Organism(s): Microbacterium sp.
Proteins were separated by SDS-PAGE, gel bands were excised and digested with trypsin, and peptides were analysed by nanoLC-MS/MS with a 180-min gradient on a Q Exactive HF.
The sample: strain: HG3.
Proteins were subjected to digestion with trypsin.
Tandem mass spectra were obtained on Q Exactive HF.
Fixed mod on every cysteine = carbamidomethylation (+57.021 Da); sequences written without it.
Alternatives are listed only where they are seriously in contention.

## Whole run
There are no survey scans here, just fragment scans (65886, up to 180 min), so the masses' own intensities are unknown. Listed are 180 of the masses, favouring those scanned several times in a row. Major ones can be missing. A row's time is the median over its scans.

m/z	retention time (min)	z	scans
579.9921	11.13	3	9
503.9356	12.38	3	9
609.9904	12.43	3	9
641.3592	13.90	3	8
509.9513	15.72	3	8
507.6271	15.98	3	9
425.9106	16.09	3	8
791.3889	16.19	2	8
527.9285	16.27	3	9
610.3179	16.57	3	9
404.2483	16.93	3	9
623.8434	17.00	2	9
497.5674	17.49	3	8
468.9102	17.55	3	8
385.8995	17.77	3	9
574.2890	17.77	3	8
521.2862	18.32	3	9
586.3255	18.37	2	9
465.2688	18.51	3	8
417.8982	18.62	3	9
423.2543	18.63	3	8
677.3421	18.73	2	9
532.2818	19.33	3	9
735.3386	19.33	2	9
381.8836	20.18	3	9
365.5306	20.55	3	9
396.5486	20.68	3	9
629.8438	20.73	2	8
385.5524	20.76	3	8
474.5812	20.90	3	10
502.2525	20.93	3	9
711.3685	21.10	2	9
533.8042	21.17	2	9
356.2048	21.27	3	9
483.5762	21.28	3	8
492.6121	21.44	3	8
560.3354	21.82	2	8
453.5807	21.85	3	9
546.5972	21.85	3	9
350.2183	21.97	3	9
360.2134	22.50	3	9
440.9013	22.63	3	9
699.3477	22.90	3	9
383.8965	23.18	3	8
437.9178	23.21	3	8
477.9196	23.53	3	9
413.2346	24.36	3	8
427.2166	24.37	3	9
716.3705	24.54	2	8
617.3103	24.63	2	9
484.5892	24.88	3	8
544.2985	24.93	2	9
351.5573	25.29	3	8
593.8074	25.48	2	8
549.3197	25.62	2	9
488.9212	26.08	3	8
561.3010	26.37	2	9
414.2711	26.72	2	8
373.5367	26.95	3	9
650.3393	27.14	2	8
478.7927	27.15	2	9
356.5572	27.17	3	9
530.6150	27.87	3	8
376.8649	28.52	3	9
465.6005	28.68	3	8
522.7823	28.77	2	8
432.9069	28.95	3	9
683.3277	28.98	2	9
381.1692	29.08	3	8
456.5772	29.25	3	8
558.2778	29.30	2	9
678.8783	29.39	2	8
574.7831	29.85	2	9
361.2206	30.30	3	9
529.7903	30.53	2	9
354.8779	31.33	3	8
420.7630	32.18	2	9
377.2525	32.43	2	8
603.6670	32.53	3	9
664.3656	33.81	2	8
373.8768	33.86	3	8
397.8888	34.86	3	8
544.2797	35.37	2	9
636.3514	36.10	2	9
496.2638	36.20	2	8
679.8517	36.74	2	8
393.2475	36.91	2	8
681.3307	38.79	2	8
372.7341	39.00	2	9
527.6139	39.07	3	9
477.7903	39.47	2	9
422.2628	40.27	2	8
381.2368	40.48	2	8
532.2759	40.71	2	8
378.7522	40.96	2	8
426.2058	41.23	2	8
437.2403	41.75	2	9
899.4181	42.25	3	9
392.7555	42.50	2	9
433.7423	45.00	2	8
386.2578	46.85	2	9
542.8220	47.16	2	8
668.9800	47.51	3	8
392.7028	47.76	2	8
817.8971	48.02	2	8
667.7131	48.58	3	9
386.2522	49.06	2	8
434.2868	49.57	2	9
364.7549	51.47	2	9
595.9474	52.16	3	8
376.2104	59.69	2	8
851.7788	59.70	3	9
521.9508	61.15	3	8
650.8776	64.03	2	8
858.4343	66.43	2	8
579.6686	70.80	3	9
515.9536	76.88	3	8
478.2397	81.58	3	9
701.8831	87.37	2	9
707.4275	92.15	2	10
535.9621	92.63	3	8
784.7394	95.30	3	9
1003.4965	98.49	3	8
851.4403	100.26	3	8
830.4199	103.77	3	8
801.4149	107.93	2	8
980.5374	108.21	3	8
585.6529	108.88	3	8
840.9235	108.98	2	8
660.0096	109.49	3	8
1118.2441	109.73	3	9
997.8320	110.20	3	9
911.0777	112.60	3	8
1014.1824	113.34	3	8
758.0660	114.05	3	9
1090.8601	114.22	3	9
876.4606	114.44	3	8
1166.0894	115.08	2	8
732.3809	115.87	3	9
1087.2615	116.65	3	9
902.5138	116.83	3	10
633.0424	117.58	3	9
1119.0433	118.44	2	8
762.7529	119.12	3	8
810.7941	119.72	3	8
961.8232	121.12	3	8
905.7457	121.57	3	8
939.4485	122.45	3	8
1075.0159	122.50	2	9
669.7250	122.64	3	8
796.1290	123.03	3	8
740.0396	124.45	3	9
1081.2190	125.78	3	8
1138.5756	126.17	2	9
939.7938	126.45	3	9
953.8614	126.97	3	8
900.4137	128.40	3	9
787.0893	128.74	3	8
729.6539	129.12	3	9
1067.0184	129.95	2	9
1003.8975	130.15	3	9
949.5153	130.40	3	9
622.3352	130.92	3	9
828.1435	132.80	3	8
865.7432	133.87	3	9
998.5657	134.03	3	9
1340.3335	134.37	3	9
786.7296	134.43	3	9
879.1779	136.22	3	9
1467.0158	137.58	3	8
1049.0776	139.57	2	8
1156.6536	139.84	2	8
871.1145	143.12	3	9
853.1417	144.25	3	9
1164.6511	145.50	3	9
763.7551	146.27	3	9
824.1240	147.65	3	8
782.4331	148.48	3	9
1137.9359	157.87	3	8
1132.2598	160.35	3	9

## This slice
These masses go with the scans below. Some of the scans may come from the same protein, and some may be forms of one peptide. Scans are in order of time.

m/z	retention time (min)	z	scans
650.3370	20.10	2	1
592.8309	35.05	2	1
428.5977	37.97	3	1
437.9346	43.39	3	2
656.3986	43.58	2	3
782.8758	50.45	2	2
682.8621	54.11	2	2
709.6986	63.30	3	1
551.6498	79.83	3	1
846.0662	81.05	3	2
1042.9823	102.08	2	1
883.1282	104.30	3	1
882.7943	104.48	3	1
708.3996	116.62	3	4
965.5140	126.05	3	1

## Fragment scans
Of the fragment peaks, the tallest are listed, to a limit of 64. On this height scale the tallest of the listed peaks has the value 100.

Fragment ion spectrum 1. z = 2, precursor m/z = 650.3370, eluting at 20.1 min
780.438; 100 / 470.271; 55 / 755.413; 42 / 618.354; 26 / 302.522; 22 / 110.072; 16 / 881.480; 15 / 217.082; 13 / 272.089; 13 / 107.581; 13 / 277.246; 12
Peak annotations:
ion	m/z
immonium H	110.072
y6+	618.354
y7+	755.413
First choice: GADTSLHAITGTR
Estimated probability: 60%
Alternative assignments: none in contention

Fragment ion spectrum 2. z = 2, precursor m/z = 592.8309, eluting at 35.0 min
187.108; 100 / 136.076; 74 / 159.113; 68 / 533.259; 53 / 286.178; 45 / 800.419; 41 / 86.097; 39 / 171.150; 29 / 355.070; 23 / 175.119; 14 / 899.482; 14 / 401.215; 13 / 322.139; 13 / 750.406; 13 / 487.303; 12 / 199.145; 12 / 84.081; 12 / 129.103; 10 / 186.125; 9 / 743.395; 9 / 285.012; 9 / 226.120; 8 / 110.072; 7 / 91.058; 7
Peak annotations:
ion	m/z
immonium K-NH3	84.081
immonium L/I	86.097
y1-H2O+	129.103
a2+	159.113
int(VV-CO)	171.150
b2+	187.108
int(VV)	199.145
b3+	286.178
y5+	533.259
y7+	743.395
y8+	800.419
y9+	899.482
First choice: SVVVGPIPDSSK
Estimated probability: 90%
Alternative assignments: none in contention
From: LacI family transcriptional regulator (NMQ05_16060, A0ACD4B4K3, Microbacterium maritypicum)

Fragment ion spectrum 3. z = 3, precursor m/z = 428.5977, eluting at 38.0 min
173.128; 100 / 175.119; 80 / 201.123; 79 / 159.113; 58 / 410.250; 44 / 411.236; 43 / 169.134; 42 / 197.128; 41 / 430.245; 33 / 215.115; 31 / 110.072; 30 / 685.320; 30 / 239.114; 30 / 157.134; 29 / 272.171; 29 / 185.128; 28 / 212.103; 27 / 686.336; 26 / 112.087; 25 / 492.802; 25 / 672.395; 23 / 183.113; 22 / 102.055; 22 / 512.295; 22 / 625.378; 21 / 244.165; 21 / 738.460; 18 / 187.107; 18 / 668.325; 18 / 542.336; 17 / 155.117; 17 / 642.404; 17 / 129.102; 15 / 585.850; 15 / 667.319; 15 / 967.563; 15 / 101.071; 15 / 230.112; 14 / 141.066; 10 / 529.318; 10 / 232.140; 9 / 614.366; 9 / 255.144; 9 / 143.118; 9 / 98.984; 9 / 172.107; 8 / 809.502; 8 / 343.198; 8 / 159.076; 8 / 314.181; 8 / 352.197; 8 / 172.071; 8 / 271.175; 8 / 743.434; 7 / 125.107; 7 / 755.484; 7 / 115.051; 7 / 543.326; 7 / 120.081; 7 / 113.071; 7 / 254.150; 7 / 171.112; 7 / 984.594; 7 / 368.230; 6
Peak annotations:
ion	m/z
immonium R-NH3	112.087
a2+	173.128
y1+	175.119
b2-H2O+	183.113
b2+	201.123
int(GTA-H2O)	212.103
int(GTA)	230.112
y2-NH3+	255.144
y2+	272.171
int(GTAL)	343.198
y9++	492.802
y4-NH3+	512.295
y4+	529.318
y10++	542.336
y11++	585.850
y5-NH3+	625.378
y5+	642.404
y6-NH3+	738.460
y6+	755.484
y7-NH3+	809.502
y9-NH3+	967.563
y9+	984.594
First choice: LSVGTALITRPR
Estimated probability: 99%
Alternative assignments: none in contention
From: Energy-coupling factor transporter ATPase (PWF71_02605, A0AAJ5VC99, Microbacterium maritypicum)

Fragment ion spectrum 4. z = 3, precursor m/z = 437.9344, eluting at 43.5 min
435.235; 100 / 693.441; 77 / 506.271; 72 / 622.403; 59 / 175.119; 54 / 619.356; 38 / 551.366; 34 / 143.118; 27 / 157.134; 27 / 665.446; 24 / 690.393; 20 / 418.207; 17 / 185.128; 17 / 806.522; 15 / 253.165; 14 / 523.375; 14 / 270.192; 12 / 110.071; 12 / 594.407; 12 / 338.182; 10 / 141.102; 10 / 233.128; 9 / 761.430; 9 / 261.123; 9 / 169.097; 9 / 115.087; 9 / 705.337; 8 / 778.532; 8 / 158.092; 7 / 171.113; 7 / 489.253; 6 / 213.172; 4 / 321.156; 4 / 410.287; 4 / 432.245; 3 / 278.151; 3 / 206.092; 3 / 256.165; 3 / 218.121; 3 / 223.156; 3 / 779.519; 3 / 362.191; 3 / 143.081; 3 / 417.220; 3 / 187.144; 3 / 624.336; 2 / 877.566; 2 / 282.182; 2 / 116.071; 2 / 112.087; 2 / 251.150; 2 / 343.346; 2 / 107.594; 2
Peak annotations:
ion	m/z
immonium R-NH3	112.087
int(AA-CO)	115.087
int(PA-CO)	141.102
int(AA)	143.081
int(AI-CO)	157.134
y1-NH3+	158.092
int(PA)	169.097
y1+	175.119
int(AI)	185.128
y3++	218.121
int(PY-CO)	233.128
b2-NH3+	253.165
int(AIA)	256.165
int(PY)	261.123
b2+	270.192
int(PAI)	282.182
y2-NH3+	321.156
y2+	338.182
y3-NH3+	418.207
y3+	435.235
y4+	506.271
a5+	523.375
b5+	551.366
a6+	594.407
y5+	619.356
b6+	622.403
a7+	665.446
y6+	690.393
b7+	693.441
y7+	761.430
a8+	778.532
b8+	806.522
b9+	877.566
First choice: IRPAIAALAPYR
Estimated probability: 99%
Alternative assignments: none in contention
From: Aromatic amino acid aminotransferase (pat, A0A4Y4B141, Microbacterium maritypicum)

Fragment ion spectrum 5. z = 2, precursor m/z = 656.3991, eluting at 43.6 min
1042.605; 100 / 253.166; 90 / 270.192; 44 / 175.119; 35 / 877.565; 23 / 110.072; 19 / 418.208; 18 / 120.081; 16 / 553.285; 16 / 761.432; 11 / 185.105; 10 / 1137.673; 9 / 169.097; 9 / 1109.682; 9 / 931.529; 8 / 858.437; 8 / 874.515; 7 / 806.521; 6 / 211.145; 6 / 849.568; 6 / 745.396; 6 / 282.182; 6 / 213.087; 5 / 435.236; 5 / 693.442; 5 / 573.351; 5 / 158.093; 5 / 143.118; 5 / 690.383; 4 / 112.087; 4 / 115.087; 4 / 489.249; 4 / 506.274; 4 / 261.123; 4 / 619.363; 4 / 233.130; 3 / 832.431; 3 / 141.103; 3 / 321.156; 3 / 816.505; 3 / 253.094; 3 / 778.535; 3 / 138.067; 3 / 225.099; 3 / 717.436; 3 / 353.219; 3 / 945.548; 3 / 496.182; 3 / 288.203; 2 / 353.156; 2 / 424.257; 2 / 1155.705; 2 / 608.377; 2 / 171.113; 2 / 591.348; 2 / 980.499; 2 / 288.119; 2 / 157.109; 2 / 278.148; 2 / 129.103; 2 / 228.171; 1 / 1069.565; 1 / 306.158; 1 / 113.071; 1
Same neutral mass as scan 4, in a different charge state and at about the same time. The peaks in common include scan 4's b7+, b8+, b9+, y1+, y3+, y4+, y5+ and y7+.
Peak annotations:
ion	m/z
immonium R-NH3	112.087
int(PA-CO)	141.103
y1-H2O+	157.109
y1-NH3+	158.093
int(PA)	169.097
y1+	175.119
int(PY-CO)	233.130
b2-NH3+	253.166
int(PY)	261.123
b2+	270.192
int(PAI)	282.182
y2-NH3+	321.156
int(PAIA)	353.219
y3-NH3+	418.208
int(PAIAA)	424.257
y3+	435.236
y4-NH3+	489.249
y4+	506.274
y11-NH3++	591.348
y5+	619.363
b7+	693.442
y7+	761.432
a8+	778.535
b8+	806.521
a9+	849.568
y8+	874.515
b9+	877.565
y9+	945.548
y10+	1042.605
a11+	1109.682
b11+	1137.673
First choice: IRPAIAALAPYR
Estimated probability: 99%
Alternative assignments: none in contention
From: Aromatic amino acid aminotransferase (pat, A0A4Y4B141, Microbacterium maritypicum)

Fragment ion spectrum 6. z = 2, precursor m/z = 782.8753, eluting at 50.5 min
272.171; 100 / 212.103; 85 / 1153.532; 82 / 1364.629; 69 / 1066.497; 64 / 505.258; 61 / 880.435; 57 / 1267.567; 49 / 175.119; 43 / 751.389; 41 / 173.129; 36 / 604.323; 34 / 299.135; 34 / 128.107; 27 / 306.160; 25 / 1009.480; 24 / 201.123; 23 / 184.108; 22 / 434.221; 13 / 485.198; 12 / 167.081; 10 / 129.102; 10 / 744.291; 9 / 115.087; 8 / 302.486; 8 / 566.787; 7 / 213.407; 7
Peak annotations:
ion	m/z
a2+	173.129
y1+	175.119
int(PN-CO)	184.108
b2+	201.123
int(PN)	212.103
int(PNS)	299.135
y2+	306.160
y3+	434.221
int(PNSGE)	485.198
y4+	505.258
y5+	604.323
y6+	751.389
y7+	880.435
y8+	1009.480
y9+	1066.497
y10+	1153.532
y11+	1267.567
y12+	1364.629
First choice: VTPNSGEEFVAQMR
Estimated probability: 99%
Alternative assignments: none in contention

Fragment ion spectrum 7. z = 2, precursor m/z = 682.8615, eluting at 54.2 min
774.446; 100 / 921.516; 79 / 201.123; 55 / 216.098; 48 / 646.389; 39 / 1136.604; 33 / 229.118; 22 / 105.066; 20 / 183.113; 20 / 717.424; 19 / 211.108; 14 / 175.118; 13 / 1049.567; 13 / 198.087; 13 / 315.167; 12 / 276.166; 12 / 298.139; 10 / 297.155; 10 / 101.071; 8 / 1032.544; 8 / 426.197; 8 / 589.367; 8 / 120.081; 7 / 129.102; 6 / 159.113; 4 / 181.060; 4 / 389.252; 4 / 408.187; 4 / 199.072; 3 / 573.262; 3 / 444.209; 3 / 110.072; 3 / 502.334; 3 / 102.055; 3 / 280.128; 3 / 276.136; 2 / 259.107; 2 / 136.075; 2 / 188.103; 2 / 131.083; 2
Peak annotations:
ion	m/z
immonium Q	101.071
a1+	102.055
immonium F	120.081
y1+	175.118
int(SQ-CO)	188.103
int(SQ-H2O)	198.087
a2+	201.123
b2-H2O+	211.108
int(SQ)	216.098
b2+	229.118
int(QF)	276.136
y2+	276.166
int(VSQ-H2O)	297.155
b3-H2O+	298.139
int(VSQ)	315.167
y3+	389.252
b4-H2O+	426.197
b4+	444.209
y4+	502.334
b5-H2O+	573.262
y5+	589.367
y6+	646.389
y7+	717.424
y8+	774.446
y9+	921.516
y10-NH3+	1032.544
y10+	1049.567
y11+	1136.604
First choice: EVSQFGAGSLITR
Estimated probability: 99%
Alternative assignments: none in contention
From: ABC transporter ATP-binding protein (PWF71_15410, A0AAJ5VAH2, Microbacterium maritypicum)

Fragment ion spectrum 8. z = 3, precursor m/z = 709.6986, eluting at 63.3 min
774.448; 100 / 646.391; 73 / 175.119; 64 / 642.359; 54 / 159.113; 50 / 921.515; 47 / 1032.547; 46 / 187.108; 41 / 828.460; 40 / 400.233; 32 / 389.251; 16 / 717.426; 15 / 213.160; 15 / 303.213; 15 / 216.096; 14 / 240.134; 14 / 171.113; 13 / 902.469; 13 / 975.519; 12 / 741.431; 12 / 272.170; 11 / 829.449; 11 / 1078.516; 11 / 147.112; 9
Relative to scan 7, this peptide measures about 762.37 Da heavier. Recurring here: that scan's y1+, y3+, y6+, y7+, y8+ and y9+.
Peak annotations:
ion	m/z
a2+	159.113
y1+	175.119
b2+	187.108
int(SQ)	216.096
y3+	389.251
y6+	646.391
y7+	717.426
y8+	774.448
y9+	921.515
y10-NH3+	1032.547
b10+	1078.516
First choice: VSGFSEREVSQFGAGSLITR
Estimated probability: 90%
Alternative assignments: none in contention
From: ABC transporter ATP-binding protein (PWF71_15410, A0AAJ5VAH2, Microbacterium maritypicum)
Apparently also in the isolation window: LGSEGFSVLEGAPR (2+), giving b2+ 171.113, y2+ 272.170, y4+ 400.233, y6+ 642.359, y7+ 741.431, y8+ 828.460

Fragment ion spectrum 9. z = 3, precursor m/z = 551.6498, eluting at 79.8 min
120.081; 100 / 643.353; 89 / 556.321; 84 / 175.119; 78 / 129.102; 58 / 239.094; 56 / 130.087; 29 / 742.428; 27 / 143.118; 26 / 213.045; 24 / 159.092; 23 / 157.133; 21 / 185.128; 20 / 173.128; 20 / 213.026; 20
Peak annotations:
ion	m/z
a2+	157.133
y1+	175.119
b2+	185.128
y5+	556.321
y6+	643.353
y7+	742.428
First choice: LAGIGLDSLAVSPANVR
Estimated probability: 90%
Alternative assignments: none in contention

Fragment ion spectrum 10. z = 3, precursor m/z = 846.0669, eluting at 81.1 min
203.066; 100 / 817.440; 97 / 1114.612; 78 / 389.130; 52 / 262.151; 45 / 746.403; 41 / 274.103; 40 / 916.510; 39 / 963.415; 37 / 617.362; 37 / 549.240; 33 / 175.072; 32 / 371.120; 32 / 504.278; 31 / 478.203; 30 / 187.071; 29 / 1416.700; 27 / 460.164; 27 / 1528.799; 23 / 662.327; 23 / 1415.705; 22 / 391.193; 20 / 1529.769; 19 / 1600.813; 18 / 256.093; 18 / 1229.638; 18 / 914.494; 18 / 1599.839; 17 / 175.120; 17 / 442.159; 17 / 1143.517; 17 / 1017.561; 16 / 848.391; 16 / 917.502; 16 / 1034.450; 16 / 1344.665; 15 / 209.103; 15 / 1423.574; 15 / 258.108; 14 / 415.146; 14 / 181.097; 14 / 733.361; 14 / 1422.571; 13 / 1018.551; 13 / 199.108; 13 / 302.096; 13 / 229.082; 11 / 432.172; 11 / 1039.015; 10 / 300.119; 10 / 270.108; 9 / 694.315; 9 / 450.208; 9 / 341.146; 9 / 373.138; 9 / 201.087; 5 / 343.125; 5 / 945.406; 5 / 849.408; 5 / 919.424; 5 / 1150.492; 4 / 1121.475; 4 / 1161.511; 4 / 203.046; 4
Peak annotations:
ion	m/z
a2+	175.072
y1+	175.120
int(PT-H2O)	181.097
int(DA)	187.071
int(PT)	199.108
int(AE)	201.087
b2+	203.066
int(AH)	209.103
b3-H2O+	256.093
int(ADA)	258.108
y2+	262.151
int(PGD)	270.108
b3+	274.103
int(DAD)	302.096
int(DAPG)	341.146
b4-H2O+	371.120
int(DADA)	373.138
b4+	389.130
y3+	391.193
a5+	432.172
b5-H2O+	442.159
b5+	460.164
int(PGDAH)	478.203
y4+	504.278
int(PGDAHA)	549.240
y5+	617.362
y6+	746.403
y7+	817.440
y8+	916.510
y9+	1017.561
y20++	1039.015
y10+	1114.612
y11+	1229.638
y12+	1344.665
y13+	1415.705
y13+ M+1	1416.700
b15+	1422.571
b15+ M+1	1423.574
y14+	1528.799
First choice: SDADAPGDAHALADDPTVAELLESR
Estimated probability: 99%
Alternative assignments: none in contention

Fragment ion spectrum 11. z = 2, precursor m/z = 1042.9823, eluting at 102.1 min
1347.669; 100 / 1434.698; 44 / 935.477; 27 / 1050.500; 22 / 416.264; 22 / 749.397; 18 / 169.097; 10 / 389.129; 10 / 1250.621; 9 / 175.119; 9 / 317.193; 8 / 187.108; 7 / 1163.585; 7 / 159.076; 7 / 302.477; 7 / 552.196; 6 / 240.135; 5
Peak annotations:
ion	m/z
int(SA)	159.076
b2-H2O+	169.097
y1+	175.119
b2+	187.108
b3-H2O+	240.135
y3+	317.193
int(SADD)	389.129
y4+	416.264
y7+	749.397
y8+	935.477
y9+	1050.500
y10+	1163.585
y11+	1250.621
y12+	1347.669
y13+	1434.698
First choice: VSADDYSPSLDWAFDVAAR
Estimated probability: 99%
Alternative assignments: none in contention

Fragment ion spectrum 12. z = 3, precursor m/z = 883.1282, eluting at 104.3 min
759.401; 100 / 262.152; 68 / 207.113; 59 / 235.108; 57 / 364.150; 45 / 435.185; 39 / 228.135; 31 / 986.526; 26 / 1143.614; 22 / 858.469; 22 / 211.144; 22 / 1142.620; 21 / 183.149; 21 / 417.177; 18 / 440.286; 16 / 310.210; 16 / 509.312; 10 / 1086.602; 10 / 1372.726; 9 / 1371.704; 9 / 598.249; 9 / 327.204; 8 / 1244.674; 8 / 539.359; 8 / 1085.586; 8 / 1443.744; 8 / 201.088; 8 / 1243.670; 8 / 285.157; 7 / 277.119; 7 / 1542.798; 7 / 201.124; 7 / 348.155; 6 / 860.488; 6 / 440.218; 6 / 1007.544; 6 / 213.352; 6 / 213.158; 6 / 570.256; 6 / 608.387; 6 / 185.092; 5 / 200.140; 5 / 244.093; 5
Peak annotations:
ion	m/z
int(LP-CO)	183.149
int(PS)	185.092
int(VQ-CO)	200.140
int(EA)	201.088
int(SL)	201.124
a2+	207.113
int(LP)	211.144
int(LV)	213.158
int(VQ)	228.135
b2+	235.108
y2+	262.152
int(FE)	277.119
int(GVQ)	285.157
int(VQV)	327.204
int(FEA)	348.155
b3+	364.150
b4-H2O+	417.177
b4+	435.185
int(PLVAGA)	509.312
a5+	570.256
b5+	598.249
y7+	759.401
y8+	858.469
y9+	986.526
y10+	1085.586
y11+	1142.620
y11+ M+1	1143.614
y12+	1243.670
y12+ M+1	1244.674
First choice: SFEAYPSLPLVAGATGVQVPLTADSR via the M+1 peak
Estimated probability: 65%
Alternative assignments: none in contention
From: Aromatic amino acid aminotransferase (pat, A0A4Y4B141, Microbacterium maritypicum), if the peptide is right

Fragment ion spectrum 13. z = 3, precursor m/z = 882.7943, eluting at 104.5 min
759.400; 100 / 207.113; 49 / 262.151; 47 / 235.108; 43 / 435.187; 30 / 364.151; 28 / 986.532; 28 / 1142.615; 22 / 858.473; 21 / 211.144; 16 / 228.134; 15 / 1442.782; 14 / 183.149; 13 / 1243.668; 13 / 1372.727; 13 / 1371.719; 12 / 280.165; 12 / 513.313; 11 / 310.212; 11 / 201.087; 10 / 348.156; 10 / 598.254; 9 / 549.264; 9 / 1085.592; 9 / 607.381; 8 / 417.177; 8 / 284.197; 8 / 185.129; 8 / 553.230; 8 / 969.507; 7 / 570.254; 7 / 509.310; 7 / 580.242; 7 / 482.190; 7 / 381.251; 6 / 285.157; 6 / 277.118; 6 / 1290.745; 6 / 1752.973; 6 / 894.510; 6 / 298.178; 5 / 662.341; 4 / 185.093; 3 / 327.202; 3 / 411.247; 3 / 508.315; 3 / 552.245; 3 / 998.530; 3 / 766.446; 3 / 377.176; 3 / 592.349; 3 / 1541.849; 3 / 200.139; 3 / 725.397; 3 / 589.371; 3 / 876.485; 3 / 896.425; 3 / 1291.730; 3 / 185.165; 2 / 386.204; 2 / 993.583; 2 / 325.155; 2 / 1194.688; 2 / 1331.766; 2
Peak annotations:
ion	m/z
int(LP-CO)	183.149
int(PS)	185.093
int(VQ-CO)	200.139
int(EA)	201.087
a2+	207.113
int(LP)	211.144
int(VQ)	228.134
b2+	235.108
y2+	262.151
int(FE)	277.118
int(PSL-H2O)	280.165
int(LVA)	284.197
int(GVQ)	285.157
int(PSL)	298.178
int(PLV)	310.212
int(VQV)	327.202
int(FEA)	348.156
b3+	364.151
y3+	377.176
int(PLVA)	381.251
int(TGVQ)	386.204
b4-H2O+	417.177
b4+	435.187
int(PSLPL)	508.315
int(PLVAGA)	509.310
y5+	549.264
a5+	570.254
b5-H2O+	580.242
b5+	598.254
int(PSLPLV)	607.381
y6+	662.341
y7+	759.400
y8+	858.473
y18++	876.485
y9-NH3+	969.507
y9+	986.532
y10+	1085.592
y11+	1142.615
y12+	1243.668
y14+	1371.719
y14+ M+1	1372.727
y15+	1442.782
y16+	1541.849
First choice: SFEAYPSLPLVAGATGVQVPLTADSR
Estimated probability: 99%
Alternative assignments: none in contention
From: Aromatic amino acid aminotransferase (pat, A0A4Y4B141, Microbacterium maritypicum)

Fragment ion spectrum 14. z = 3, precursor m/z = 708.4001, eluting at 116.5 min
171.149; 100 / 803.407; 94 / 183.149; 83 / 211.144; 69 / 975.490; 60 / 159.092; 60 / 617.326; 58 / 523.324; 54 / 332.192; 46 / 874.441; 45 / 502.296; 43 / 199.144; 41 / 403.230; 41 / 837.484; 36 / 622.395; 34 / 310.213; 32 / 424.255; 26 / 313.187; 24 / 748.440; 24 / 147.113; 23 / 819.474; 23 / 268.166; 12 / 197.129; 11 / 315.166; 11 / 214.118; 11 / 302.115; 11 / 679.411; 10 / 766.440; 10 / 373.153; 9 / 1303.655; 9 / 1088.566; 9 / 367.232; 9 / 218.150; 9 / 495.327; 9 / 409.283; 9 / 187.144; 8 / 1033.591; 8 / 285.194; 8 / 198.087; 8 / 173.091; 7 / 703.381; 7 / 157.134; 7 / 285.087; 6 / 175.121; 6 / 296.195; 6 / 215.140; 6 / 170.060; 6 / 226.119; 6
Peak annotations:
ion	m/z
y1+	147.113
immonium W	159.092
a2+	171.149
int(TA)	173.091
int(PI-CO)	183.149
int(LT-CO)	187.144
int(VP)	197.129
b2+	199.144
int(PI)	211.144
int(VGG)	214.118
int(LT)	215.140
y2+	218.150
b3+	296.195
int(WD)	302.115
int(VPI)	310.213
int(VGGV)	313.187
y3-NH3+	315.166
y3+	332.192
int(PIVG)	367.232
int(AWD)	373.153
y4+	403.230
b4+	409.283
int(PIVGG)	424.255
y5+	502.296
int(PIVGGV)	523.324
y6+	617.326
b7+	622.395
y7+	803.407
y8+	874.441
y9+	975.490
y10+	1088.566
y13+	1303.655
First choice: VVPIVGGVVGSALTAWDVANAK
Estimated probability: 99%
Alternative assignments: none in contention

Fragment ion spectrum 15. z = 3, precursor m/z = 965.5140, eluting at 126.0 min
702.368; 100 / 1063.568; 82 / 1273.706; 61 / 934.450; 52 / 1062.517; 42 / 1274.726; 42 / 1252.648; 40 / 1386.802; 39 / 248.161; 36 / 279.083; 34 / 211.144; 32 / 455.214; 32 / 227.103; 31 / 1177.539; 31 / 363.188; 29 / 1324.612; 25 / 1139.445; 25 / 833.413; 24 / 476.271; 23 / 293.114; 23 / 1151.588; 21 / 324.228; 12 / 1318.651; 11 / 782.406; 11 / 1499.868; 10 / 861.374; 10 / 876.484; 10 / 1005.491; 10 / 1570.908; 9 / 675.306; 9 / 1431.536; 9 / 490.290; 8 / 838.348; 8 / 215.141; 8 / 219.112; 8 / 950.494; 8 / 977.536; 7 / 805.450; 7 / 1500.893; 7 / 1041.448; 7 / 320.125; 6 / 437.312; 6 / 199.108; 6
Peak annotations:
ion	m/z
int(PE-CO)	199.108
int(IP)	211.144
b2+	215.141
int(AF)	219.112
int(PE)	227.103
y2+	248.161
int(FDG)	320.125
int(IPL)	324.228
y3+	363.188
int(IPLI)	437.312
int(PEID)	455.214
y4+	476.271
y6+	702.368
b6+	782.406
y7+	833.413
y8+	934.450
b8+	950.494
y9+	1005.491
y10+	1062.517
b9+	1063.568
y11+	1177.539
b11+	1273.706
y12+	1324.612
b12+	1386.802
b13+	1499.868
b14+	1570.908
First choice: LTIWMHPAIPLILAFDGATMPEIDTK
Estimated probability: 99%
Alternative assignments: none in contention
Apparently also in the isolation window: M[+15.9949]MPEYGLDGEYELVTSSTAAMLTELK (3+), giving b2+ 279.083, y4+ 490.290, y7+ 805.450, b7+ 838.348, y8+ 876.484, y9+ 977.536, b10+ 1139.445, y12+ 1252.648

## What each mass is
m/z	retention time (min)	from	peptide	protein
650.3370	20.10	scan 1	GADTSLHAITGTR (uncertain)	-
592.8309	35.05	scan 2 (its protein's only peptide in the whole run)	SVVVGPIPDSSK	LacI family transcriptional regulator (A0ACD4B4K3) (rests on one peptide)
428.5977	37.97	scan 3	LSVGTALITRPR	Energy-coupling factor transporter ATPase (A0AAJ5VC99)
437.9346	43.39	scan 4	IRPAIAALAPYR	pat
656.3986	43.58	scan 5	IRPAIAALAPYR	pat
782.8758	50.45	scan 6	VTPNSGEEFVAQMR	-
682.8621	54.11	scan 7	EVSQFGAGSLITR	ABC transporter ATP-binding protein (A0AAJ5VAH2)
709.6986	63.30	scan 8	VSGFSEREVSQFGAGSLITR	ABC transporter ATP-binding protein (A0AAJ5VAH2)
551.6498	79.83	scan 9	LAGIGLDSLAVSPANVR	-
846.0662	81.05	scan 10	SDADAPGDAHALADDPTVAELLESR	-
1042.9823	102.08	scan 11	VSADDYSPSLDWAFDVAAR	-
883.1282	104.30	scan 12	SFEAYPSLPLVAGATGVQVPLTADSR via the M+1 peak (uncertain)	pat, if the peptide is right
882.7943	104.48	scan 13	SFEAYPSLPLVAGATGVQVPLTADSR	pat
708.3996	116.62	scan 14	VVPIVGGVVGSALTAWDVANAK	-
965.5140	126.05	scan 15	LTIWMHPAIPLILAFDGATMPEIDTK	-

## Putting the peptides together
- Scans 4, 5 and 13: 2 peptides of Aromatic amino acid aminotransferase (pat, A0A4Y4B141, Microbacterium maritypicum). These scans cover residues 24-35 and 126-151 of its 370 residues. Scan 12 may belong here too.
- Scans 7 and 8: 2 peptides of ABC transporter ATP-binding protein (PWF71_15410, A0AAJ5VAH2, Microbacterium maritypicum). These scans cover residues 98-117 of its 575 residues.